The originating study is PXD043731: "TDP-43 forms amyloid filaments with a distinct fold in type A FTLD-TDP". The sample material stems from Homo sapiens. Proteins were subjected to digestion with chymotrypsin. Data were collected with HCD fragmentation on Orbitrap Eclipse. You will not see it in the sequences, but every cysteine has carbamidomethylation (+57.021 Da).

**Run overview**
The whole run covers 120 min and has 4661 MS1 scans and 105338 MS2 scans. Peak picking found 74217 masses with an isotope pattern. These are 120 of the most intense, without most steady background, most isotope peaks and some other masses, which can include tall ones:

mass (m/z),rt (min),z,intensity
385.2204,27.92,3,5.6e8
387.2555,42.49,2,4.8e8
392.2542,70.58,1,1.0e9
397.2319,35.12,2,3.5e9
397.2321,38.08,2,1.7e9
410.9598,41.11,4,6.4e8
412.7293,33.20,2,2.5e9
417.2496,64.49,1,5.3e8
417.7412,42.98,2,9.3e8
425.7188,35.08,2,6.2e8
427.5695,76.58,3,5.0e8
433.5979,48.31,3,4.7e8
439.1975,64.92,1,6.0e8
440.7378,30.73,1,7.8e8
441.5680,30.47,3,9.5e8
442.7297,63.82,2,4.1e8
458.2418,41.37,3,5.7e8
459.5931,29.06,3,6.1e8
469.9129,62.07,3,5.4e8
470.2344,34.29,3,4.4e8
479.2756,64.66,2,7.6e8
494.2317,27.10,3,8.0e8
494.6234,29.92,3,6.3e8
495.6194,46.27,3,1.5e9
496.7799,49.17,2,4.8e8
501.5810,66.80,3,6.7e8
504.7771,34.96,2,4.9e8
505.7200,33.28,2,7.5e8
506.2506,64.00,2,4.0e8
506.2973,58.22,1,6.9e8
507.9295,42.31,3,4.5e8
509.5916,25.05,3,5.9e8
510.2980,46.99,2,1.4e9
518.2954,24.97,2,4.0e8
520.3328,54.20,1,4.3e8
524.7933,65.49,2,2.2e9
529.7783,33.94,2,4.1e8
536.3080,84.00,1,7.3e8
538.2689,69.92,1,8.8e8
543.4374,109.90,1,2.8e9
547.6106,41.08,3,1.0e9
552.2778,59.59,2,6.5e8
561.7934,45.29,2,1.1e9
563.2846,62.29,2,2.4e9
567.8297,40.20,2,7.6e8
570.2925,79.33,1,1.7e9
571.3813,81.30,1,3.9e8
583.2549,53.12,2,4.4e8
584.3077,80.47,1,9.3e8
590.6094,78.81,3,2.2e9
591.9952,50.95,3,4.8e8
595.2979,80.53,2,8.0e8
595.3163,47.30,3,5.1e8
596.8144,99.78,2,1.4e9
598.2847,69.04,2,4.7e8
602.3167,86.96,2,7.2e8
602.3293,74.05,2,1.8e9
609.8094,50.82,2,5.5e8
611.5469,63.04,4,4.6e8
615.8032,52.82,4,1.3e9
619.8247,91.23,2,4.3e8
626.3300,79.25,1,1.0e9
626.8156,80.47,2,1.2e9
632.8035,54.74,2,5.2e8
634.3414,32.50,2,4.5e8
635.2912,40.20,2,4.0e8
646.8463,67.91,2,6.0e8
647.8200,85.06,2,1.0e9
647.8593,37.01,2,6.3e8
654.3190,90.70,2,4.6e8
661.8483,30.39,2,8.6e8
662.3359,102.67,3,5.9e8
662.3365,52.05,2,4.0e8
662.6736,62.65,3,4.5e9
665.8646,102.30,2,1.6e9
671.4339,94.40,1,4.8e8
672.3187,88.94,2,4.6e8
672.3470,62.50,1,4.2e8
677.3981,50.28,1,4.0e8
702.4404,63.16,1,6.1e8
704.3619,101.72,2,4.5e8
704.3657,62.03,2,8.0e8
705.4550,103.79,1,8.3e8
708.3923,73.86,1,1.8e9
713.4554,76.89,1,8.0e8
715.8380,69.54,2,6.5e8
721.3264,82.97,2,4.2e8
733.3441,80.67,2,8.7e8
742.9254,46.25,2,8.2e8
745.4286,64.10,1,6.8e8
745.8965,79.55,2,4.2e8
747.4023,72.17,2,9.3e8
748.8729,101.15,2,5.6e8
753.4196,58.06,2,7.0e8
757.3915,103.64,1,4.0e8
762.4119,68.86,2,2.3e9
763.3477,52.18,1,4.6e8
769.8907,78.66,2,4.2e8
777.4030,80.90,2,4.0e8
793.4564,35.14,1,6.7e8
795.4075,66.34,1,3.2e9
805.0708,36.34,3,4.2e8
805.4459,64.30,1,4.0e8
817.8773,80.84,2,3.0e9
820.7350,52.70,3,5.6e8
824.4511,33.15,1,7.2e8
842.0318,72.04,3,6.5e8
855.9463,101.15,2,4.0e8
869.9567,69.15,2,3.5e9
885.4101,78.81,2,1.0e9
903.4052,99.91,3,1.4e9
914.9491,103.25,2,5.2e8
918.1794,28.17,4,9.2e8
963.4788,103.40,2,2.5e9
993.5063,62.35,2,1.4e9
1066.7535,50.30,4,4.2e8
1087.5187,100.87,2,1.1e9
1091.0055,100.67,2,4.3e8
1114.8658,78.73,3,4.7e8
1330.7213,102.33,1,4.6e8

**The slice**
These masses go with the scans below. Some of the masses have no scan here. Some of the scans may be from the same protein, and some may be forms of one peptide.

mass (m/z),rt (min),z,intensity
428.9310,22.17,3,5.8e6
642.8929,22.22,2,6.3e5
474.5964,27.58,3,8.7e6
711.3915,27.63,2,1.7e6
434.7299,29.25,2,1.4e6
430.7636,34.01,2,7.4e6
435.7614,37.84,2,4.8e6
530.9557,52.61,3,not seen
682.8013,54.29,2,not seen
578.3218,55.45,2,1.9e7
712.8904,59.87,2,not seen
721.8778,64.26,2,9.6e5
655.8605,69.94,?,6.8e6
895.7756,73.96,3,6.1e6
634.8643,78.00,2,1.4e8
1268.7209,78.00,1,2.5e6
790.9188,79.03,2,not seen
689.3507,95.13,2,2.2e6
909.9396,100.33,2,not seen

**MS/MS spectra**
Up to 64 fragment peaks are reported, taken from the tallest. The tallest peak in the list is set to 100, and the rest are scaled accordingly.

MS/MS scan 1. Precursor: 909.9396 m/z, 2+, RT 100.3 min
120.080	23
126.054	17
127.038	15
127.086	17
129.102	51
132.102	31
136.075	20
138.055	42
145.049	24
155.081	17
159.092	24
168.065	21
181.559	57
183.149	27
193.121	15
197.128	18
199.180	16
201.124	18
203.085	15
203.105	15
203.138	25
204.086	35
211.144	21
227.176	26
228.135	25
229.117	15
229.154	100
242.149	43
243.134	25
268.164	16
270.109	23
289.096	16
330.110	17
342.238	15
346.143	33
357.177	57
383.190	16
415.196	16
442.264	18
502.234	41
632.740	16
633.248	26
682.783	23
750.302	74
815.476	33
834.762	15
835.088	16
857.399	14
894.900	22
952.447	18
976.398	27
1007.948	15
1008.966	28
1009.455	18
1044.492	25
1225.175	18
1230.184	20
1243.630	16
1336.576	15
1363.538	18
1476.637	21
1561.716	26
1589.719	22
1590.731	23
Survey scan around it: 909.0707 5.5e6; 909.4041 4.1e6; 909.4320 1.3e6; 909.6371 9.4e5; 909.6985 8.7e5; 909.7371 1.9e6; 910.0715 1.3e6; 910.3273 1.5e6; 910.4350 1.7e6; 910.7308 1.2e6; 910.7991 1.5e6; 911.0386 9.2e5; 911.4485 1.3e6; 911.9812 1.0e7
Match: NCRFGDPECQVILPL selected as M+1
Assignment confidence: near certain
Source protein: Trifunctional purine biosynthetic protein adenosine-3 (GART, P22102)
Labelled peaks: imm(F) = 120.080, y1 = 132.102, y2-H2O = 211.144, y2 = 229.154, GDP internal = 270.109, y3 = 342.238, b10++ = 632.740, b6 = 750.302, b8 = 976.398, b11 = 1363.538, b12 = 1476.637, a13 = 1561.716, b13 = 1589.719, b13 iso1 = 1590.731

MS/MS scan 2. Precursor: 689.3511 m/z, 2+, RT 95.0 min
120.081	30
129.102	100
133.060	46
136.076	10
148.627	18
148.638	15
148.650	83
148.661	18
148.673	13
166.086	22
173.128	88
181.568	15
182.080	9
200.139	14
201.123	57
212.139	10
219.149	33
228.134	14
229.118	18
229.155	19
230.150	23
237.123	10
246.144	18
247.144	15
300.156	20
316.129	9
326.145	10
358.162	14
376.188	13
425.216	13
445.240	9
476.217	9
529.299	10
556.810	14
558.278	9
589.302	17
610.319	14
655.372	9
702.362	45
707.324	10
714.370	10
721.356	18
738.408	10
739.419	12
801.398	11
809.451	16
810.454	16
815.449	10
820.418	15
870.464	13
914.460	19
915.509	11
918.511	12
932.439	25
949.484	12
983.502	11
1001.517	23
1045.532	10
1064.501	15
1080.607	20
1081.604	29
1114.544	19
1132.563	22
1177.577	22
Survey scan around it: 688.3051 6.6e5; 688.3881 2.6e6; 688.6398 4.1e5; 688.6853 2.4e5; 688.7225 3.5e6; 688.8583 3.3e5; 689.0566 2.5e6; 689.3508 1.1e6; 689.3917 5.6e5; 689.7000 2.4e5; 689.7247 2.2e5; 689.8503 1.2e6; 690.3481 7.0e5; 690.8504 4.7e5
Match: SILDEVKESMIN
Assignment confidence: near certain
Source protein: FSD1-like protein (FSD1L, Q9BXM9)
Labelled peaks: y1 = 133.060, a2 = 173.128, b2 = 201.123, y2-H2O = 228.134, y2-NH3 = 229.118, y2 = 246.144, LDE internal = 358.162, KESM internal = 476.217, b5 = 558.278, y10++ = 589.302, y6 = 721.356, y7 = 820.418, y8-NH3 = 932.439, y8 = 949.484, b9-H2O = 983.502, b9 = 1001.517, y9 = 1064.501, b10-H2O = 1114.544, b10 = 1132.563, y10 = 1177.577

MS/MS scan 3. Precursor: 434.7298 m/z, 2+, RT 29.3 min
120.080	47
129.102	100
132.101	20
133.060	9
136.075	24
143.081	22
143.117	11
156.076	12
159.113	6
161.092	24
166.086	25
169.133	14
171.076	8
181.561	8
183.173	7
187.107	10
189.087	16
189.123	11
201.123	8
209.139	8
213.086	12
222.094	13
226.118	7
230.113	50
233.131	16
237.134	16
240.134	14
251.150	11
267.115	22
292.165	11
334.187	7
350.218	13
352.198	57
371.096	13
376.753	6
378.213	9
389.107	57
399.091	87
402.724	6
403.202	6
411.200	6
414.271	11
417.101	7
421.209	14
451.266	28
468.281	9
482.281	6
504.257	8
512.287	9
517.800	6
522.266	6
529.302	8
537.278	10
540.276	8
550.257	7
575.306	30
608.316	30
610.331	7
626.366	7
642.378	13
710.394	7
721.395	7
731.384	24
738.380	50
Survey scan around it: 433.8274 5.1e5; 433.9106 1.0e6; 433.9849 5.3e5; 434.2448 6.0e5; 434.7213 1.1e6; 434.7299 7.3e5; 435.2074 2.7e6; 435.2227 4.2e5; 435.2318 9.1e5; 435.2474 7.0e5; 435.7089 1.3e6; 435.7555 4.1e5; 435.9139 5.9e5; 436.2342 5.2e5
Match: STTIHVPN
Assignment confidence: toss-up
Source protein: Vesicle-fusing ATPase (NSF, P46459), if the peptide is right
Labelled peaks: y1 = 133.060, a2 = 161.092, b2-H2O = 171.076, b2 = 189.087, y2-NH3 = 213.086, y2 = 230.113, b5-H2O = 522.266, b5 = 540.276

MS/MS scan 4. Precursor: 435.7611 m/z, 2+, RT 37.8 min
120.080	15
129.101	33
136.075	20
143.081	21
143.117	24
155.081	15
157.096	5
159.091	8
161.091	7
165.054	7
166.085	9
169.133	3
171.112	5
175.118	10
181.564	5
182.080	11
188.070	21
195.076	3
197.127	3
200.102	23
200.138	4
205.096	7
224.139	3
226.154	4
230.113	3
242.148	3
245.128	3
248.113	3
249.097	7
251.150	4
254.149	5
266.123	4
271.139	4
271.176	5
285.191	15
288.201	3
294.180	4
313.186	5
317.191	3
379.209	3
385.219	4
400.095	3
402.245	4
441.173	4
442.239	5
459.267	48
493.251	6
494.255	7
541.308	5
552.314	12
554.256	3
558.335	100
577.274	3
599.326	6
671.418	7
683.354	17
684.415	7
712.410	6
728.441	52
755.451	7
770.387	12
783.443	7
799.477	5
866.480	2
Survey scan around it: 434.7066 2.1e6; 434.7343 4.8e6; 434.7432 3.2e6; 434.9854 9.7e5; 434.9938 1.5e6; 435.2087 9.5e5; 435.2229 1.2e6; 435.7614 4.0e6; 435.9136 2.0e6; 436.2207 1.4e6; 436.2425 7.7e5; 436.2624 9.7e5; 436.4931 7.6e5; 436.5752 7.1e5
Match: AAGIVGNLR
Assignment confidence: near certain
Source protein: Trifunctional purine biosynthetic protein adenosine-3 (GART, P22102)
Labelled peaks: VG-CO internal = 129.101, b2 = 143.081, GI-CO internal = 143.117, VG internal = 157.096, GI internal = 171.112, y1 = 175.118, b3 = 200.102, AGI internal = 242.148, VGN internal = 271.139, y2-NH3 = 271.176, a4 = 285.191, y2 = 288.201, b4 = 313.186, y3-NH3 = 385.219, y3 = 402.245, y4-NH3 = 442.239, y4 = 459.267, y5-NH3 = 541.308, y5 = 558.335, y6 = 671.418, y7 = 728.441, y8 = 799.477

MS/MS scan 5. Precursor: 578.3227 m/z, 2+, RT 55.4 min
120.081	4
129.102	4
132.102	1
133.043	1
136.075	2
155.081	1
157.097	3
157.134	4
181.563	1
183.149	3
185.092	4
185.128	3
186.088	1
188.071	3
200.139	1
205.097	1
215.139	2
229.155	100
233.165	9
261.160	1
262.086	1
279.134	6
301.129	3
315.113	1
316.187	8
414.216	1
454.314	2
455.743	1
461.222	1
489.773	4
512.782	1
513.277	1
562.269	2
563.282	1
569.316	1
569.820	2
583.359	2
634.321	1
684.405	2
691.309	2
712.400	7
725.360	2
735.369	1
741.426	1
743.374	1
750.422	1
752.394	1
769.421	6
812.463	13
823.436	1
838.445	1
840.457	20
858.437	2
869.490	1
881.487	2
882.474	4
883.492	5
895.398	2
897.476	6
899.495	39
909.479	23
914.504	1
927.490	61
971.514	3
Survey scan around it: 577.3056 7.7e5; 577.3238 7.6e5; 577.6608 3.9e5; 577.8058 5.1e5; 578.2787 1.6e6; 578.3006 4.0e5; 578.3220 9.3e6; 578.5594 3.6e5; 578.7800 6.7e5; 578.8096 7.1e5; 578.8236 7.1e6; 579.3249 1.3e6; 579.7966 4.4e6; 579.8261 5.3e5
Match: ALLREEGASPL
Assignment confidence: near certain
Source protein: Vesicle-fusing ATPase (NSF, P46459)
Labelled peaks: y1 = 132.102, SP-CO internal = 157.097, a2 = 157.134, SP internal = 185.092, b2 = 185.128, y2 = 229.155, y3 = 316.187, b4 = 454.314, precursor-H2O++ = 569.316, b5 = 583.359, a6 = 684.405, b6 = 712.400, a7 = 741.426, b7-NH3 = 752.394, b7 = 769.421, a8 = 812.463, b8-NH3 = 823.436, b8 = 840.457, y8 = 858.437, a9 = 899.495, b9-H2O = 909.479, b9 = 927.490, y9 = 971.514

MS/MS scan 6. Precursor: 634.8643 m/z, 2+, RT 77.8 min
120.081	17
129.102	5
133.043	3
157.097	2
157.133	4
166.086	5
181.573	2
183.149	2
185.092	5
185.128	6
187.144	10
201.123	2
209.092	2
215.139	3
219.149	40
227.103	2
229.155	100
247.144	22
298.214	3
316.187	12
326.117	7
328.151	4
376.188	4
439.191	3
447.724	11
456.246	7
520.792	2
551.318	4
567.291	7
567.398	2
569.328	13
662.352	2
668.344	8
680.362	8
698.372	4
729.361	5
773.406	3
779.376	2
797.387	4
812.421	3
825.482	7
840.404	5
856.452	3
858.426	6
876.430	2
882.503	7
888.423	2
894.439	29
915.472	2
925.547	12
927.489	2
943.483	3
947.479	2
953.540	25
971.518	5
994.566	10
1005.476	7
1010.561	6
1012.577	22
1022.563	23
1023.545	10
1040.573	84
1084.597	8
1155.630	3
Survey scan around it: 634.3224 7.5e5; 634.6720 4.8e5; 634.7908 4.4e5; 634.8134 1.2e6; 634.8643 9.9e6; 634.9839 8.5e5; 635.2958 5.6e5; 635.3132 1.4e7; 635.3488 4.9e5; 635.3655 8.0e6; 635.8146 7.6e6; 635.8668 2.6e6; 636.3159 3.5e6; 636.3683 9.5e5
Against scan 5, the neutral mass is about 113.08 Da heavier. Recurring here: scan 5's y2, y3, y8 and y9. Shifted by that mass: scan 5's b2 to 298.214 (b3 here), b4 to 567.398 (b5 here), b6 to 825.482 (b7 here), b7 to 882.503 (b8 here), b8 to 953.540 (b9 here).
Match: LALLREEGASPL
Assignment confidence: near certain
Source protein: Vesicle-fusing ATPase (NSF, P46459)
Labelled peaks: SP-CO internal = 157.097, a2 = 157.133, SP internal = 185.092, b2 = 185.128, y2 = 229.155, b3 = 298.214, y3 = 316.187, b10++ = 520.792, b5 = 567.398, b7 = 825.482, y8 = 858.426, b8 = 882.503, a9 = 925.547, b9 = 953.540, y9 = 971.518, a10 = 1012.577, b10-H2O = 1022.563, b10-NH3 = 1023.545, b10 = 1040.573, y10 = 1084.597, y11 = 1155.630
Likely co-fragmented peptide: FVEPETKICF (2+, m/z 635.31): y1 = 166.086, b2 = 247.144, y2 = 326.117, b3 = 376.188, y5 = 668.344, y6 = 797.387, y7 = 894.439

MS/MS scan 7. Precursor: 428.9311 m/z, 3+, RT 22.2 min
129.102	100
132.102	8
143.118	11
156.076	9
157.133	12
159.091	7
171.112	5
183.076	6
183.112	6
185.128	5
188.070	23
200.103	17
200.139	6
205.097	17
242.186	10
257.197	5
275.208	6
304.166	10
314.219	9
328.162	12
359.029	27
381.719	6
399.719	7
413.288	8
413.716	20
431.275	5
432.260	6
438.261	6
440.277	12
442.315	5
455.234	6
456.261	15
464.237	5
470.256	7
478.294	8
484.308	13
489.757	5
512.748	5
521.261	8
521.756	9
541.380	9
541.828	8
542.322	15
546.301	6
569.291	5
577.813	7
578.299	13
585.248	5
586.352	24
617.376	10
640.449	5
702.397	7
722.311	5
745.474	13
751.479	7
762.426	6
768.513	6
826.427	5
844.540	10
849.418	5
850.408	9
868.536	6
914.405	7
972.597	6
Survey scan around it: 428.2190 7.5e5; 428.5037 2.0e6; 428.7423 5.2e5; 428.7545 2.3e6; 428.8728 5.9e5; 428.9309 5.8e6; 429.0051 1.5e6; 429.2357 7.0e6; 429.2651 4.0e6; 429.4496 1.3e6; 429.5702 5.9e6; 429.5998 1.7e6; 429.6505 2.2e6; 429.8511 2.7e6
Match: IAQQVKGKKVW
Assignment confidence: near certain
Source protein: Vesicle-fusing ATPase (NSF, P46459)
Labelled peaks: a2 = 157.133, imm(W) = 159.091, b2 = 185.128, y1 = 205.097, y2 = 304.166, KGK internal = 314.219, AQQ internal = 328.162, VKGK internal = 413.288, y3 = 432.260, KGKK internal = 442.315, y8-NH3++ = 478.294, y9-NH3++ = 542.322, y10++ = 586.352, y5 = 617.376, y6 = 745.474, y7 = 844.540, y8 = 972.597

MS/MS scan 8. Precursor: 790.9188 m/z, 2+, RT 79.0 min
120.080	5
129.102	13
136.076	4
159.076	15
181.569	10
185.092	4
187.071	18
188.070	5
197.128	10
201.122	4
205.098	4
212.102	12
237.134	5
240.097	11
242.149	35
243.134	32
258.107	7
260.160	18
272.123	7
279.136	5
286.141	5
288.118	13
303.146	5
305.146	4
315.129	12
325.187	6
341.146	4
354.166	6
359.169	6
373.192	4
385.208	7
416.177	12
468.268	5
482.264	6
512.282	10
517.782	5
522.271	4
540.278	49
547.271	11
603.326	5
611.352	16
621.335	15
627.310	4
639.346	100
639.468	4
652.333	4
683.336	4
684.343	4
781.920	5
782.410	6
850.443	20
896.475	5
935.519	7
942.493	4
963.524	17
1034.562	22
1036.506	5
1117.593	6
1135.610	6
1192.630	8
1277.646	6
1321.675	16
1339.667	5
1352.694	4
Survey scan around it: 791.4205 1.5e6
Match: STTIHVPNIATGEQL
Assignment confidence: near certain
Source protein: Vesicle-fusing ATPase (NSF, P46459)
Labelled peaks: TG internal = 159.076, GE internal = 187.071, VP internal = 197.128, PN internal = 212.102, HV internal = 237.134, EQ-H2O internal = 240.097, y2-H2O = 242.149, y2-NH3 = 243.134, EQ internal = 258.107, y2 = 260.160, b3-H2O = 272.123, TGE internal = 288.118, GEQ internal = 315.129, PNI internal = 325.187, b4-H2O = 385.208, TGEQ internal = 416.177, b9++ = 482.264, a5 = 512.282, b10++ = 517.782, b5-H2O = 522.271, b5 = 540.278, y5 = 547.271, a6 = 611.352, b6-H2O = 621.335, b6 = 639.346, b13-H2O++ = 652.333, precursor-NH3++ = 782.410, b8 = 850.443, y9 = 942.493, b9 = 963.524, b10 = 1034.562, b11-H2O = 1117.593, b11 = 1135.610, b12 = 1192.630, b13 = 1321.675

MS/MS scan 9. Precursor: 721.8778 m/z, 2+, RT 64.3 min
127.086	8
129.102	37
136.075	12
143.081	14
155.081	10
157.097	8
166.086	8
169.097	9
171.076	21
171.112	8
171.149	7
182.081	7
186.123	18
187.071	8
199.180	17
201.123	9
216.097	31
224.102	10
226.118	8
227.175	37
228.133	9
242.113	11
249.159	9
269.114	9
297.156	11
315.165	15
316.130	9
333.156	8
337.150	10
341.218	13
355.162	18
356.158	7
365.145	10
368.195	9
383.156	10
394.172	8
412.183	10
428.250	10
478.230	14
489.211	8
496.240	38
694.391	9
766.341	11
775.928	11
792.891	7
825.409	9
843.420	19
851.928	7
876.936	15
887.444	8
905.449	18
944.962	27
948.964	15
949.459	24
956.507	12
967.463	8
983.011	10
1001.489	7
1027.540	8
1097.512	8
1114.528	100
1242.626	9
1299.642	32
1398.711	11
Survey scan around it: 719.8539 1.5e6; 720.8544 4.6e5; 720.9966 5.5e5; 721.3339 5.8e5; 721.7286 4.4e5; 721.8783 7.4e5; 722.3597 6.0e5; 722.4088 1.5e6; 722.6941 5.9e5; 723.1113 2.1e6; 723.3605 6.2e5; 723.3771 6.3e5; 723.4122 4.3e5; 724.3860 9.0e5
Match: ISNTAISISDHTAL
Assignment confidence: very likely
Source protein: Trifunctional purine biosynthetic protein adenosine-3 (GART, P22102)
Labelled peaks: b2 = 201.123, b3-H2O = 297.156, b3 = 315.165, y8-H2O = 825.409, y8 = 843.420, y9 = 956.507, y10 = 1027.540, y12 = 1242.626

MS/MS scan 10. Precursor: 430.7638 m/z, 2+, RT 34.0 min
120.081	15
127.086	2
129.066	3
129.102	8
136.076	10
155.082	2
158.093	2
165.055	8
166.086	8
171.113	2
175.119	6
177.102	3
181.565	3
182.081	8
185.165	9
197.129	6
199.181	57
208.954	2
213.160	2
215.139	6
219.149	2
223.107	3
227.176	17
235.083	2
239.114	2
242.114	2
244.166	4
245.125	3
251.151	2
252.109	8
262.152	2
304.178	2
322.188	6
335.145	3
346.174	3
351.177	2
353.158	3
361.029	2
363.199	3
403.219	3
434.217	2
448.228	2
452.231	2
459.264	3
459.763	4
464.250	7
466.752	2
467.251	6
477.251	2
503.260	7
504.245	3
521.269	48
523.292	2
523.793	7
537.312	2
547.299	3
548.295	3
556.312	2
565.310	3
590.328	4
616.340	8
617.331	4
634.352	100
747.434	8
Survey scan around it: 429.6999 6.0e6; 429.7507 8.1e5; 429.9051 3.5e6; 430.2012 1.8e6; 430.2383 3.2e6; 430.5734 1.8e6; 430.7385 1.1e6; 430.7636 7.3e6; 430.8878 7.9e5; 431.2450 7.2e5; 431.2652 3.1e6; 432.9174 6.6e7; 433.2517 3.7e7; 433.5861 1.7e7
Match: LIIGTTSR
Assignment confidence: near certain
Source protein: Vesicle-fusing ATPase (NSF, P46459)
Labelled peaks: y1-NH3 = 158.093, IG internal = 171.113, y1 = 175.119, a2 = 199.181, b2 = 227.176, y2-NH3 = 245.125, y2 = 262.152, y3-NH3 = 346.174, y3 = 363.199, y4 = 464.250, y5-H2O = 503.260, y5-NH3 = 504.245, y5 = 521.269, y6-H2O = 616.340, y6-NH3 = 617.331, y6 = 634.352, y7 = 747.434

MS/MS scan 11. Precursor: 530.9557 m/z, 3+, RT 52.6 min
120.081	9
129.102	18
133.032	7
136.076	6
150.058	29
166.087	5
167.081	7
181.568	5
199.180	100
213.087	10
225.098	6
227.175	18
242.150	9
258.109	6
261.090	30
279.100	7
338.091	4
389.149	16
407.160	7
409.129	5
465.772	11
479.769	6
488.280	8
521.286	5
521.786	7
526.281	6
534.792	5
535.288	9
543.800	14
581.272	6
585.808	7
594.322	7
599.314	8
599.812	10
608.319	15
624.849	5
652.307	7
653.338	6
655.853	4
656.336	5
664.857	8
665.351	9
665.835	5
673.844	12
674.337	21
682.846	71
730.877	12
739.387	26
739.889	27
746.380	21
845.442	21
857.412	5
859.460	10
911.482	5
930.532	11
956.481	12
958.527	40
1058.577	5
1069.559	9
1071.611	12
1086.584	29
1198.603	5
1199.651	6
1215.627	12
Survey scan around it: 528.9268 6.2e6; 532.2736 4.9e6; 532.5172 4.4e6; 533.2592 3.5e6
Match: IIGTTSRKDVLQEM
Assignment confidence: very likely
Source protein: Vesicle-fusing ATPase (NSF, P46459)
Labelled peaks: y1 = 150.058, a2 = 199.180, b2 = 227.175, LQ internal = 242.150, QE internal = 258.109, y2-H2O = 261.090, y2 = 279.100, y3-H2O = 389.149, y3 = 407.160, y12-H2O++ = 673.844, y12-NH3++ = 674.337, y12++ = 682.846, y13-NH3++ = 730.877, y13++ = 739.387, y13++ iso1 = 739.889, b10 = 1071.611

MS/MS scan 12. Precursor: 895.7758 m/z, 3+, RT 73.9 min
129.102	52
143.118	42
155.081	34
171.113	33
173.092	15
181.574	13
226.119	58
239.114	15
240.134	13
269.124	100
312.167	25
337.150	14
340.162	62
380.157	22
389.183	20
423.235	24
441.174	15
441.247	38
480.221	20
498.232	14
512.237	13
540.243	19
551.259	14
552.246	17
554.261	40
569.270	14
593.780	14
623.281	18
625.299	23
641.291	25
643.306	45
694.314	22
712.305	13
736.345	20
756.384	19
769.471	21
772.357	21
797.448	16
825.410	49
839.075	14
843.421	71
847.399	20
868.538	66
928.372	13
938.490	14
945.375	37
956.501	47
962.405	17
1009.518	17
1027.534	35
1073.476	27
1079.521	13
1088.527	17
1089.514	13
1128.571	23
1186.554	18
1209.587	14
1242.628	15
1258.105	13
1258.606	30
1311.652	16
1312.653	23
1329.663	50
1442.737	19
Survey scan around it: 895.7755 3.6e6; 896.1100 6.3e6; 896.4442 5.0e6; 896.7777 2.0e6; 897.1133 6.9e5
Compared with scan 9, the neutral mass is about 1242.56 Da heavier. Recurring here: that scan's y8, y9, y10 and y12.
Match: VAPGNAGTACSEKISNTAISISDHTAL
Assignment confidence: near certain
Source protein: Trifunctional purine biosynthetic protein adenosine-3 (GART, P22102)
Labelled peaks: a2 = 143.118, b2 = 171.113, APG internal = 226.119, PGN internal = 269.124, APGN internal = 340.162, y4-H2O = 423.235, SDHT internal = 441.174, y4 = 441.247, PGNAGT internal = 498.232, y6-H2O = 625.299, y6 = 643.306, y7 = 756.384, y8-H2O = 825.410, y25+++ = 839.075, y8 = 843.421, y9-H2O = 938.490, y9 = 956.501, y10-H2O = 1009.518, y10 = 1027.534, y21-H2O++ = 1079.521, y21++ = 1088.527, y11 = 1128.571, y24++ = 1209.587, y12 = 1242.628, y25++ = 1258.105, y25++ iso1 = 1258.606, y13-H2O = 1311.652, y13-NH3 = 1312.653, y13 = 1329.663, y14 = 1442.737

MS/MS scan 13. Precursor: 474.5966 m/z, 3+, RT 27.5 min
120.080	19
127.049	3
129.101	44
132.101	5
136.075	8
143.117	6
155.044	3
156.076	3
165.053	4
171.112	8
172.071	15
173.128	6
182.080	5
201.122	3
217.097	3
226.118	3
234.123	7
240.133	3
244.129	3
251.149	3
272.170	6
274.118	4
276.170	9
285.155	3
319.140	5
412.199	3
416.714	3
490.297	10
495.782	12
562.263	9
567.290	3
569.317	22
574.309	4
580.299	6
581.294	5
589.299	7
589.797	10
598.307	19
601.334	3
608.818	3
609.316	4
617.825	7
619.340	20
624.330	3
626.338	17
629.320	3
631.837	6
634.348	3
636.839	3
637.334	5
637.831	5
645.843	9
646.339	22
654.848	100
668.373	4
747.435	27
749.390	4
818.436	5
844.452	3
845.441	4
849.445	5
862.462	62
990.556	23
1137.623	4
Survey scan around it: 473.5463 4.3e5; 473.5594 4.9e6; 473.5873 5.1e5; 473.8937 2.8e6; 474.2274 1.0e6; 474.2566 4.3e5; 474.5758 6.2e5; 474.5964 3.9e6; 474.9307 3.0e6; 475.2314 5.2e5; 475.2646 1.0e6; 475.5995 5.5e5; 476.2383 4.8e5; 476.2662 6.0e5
Match: LGNFKDKERTTI
Assignment confidence: near certain
Source protein: Vesicle-fusing ATPase (NSF, P46459)
Labelled peaks: imm(F) = 120.080, y1 = 132.101, a2 = 143.117, b2 = 171.112, GN internal = 172.071, KD internal = 244.129, FK internal = 276.170, b3 = 285.155, GNF internal = 319.140, y4 = 490.297, y8++ = 495.782, y9++ = 569.317, y5-H2O = 601.334, y10-NH3++ = 617.825, y5 = 619.340, y10++ = 626.338, b11-H2O++ = 636.839, b11-NH3++ = 637.334, b11-NH3++ iso1 = 637.831, b11++ = 645.843, y11-NH3++ = 646.339, y11++ = 654.848, y6 = 747.435, y7-H2O = 844.452, y7-NH3 = 845.441, y7 = 862.462, y8 = 990.556, y9 = 1137.623

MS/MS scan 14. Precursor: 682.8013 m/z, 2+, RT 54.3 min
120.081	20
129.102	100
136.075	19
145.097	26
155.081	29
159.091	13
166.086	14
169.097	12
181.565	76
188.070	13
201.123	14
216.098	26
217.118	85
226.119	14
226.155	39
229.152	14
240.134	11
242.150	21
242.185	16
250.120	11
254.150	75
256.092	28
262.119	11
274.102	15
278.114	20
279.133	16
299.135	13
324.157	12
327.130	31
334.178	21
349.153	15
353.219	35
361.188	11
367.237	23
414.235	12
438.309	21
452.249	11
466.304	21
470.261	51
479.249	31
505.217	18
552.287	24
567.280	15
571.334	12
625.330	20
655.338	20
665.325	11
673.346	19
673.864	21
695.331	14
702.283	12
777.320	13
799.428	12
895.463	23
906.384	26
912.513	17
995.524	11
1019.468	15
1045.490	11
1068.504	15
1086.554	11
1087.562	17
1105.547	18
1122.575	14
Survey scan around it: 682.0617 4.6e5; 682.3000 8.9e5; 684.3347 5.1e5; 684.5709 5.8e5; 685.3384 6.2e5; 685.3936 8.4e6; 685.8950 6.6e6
Match: GDTAIESGQHYW selected as M+1
Assignment confidence: very likely
Source protein: FSD1-like protein (FSD1L, Q9BXM9)
Labelled peaks: imm(Y) = 136.075, imm(W) = 159.091, b3-H2O = 256.092, b3 = 274.102, b4-H2O = 327.130, y3 = 505.217, y6 = 777.320, y7 = 906.384, y8 = 1019.468

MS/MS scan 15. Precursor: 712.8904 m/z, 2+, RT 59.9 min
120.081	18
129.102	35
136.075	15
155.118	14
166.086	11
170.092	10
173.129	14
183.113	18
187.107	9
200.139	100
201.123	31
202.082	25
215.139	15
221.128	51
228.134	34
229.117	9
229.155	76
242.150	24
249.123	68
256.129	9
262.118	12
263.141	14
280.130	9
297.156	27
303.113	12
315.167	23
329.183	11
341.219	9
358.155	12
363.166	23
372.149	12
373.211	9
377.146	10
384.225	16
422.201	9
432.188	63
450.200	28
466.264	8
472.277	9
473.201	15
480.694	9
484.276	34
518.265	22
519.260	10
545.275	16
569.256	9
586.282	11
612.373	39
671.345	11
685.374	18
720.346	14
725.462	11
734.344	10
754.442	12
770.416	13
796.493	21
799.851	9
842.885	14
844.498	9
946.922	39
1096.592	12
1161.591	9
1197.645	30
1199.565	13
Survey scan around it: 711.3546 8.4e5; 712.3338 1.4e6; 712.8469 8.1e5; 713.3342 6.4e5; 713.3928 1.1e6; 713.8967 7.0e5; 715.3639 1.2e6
Match: NITDNAAIKPGTPL
Assignment confidence: near certain
Source protein: Large ribosomal subunit protein uL3m (MRPL3, P09001)
Labelled peaks: a2 = 200.139, b2 = 228.134, y2 = 229.155, PGT internal = 256.129, b3 = 329.183, DNAA internal = 372.149, KPGT internal = 384.225, y5-H2O = 466.264, y5 = 484.276, y6 = 612.373, y7 = 725.462, y8 = 796.493, y11 = 1096.592, y12 = 1197.645

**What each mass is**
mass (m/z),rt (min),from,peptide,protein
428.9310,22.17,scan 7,IAQQVKGKKVW,NSF
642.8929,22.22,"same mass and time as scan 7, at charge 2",IAQQVKGKKVW,NSF
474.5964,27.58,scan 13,LGNFKDKERTTI,NSF
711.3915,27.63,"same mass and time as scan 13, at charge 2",LGNFKDKERTTI,NSF
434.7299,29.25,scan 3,STTIHVPN (only a guess),"NSF, if the peptide is right"
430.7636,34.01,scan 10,LIIGTTSR,NSF
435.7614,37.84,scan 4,AAGIVGNLR,GART
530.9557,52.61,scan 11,IIGTTSRKDVLQEM,NSF
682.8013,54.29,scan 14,GDTAIESGQHYW selected as M+1,FSD1L
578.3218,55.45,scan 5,ALLREEGASPL,NSF
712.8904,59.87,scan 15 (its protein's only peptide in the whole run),NITDNAAIKPGTPL,MRPL3 (rests on one peptide)
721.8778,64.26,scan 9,ISNTAISISDHTAL,GART
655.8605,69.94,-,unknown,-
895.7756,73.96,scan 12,VAPGNAGTACSEKISNTAISISDHTAL,GART
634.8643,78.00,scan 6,LALLREEGASPL,NSF
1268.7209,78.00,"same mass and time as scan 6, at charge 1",LALLREEGASPL,NSF
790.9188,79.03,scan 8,STTIHVPNIATGEQL,NSF
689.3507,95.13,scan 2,SILDEVKESMIN,FSD1L
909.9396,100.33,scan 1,NCRFGDPECQVILPL selected as M+1,GART

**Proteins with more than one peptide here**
- Scans 1, 4, 9 and 12: 4 peptides of Trifunctional purine biosynthetic protein adenosine-3 (GART, P22102). These scans cover residues 32-58, 79-87 and 290-304 of its 1010 residues.
- Scans 2 and 14: 2 peptides of FSD1-like protein (FSD1L, Q9BXM9). These scans cover residues 88-99 and 376-387 of its 530 residues.
- Scans 5, 6, 7, 8, 10, 11 and 13: 7 peptides of Vesicle-fusing ATPase (NSF, P46459). These scans cover residues 641-655, 662-676, 683-704 and 730-741 of its 744 residues. Scan 3 may belong here too.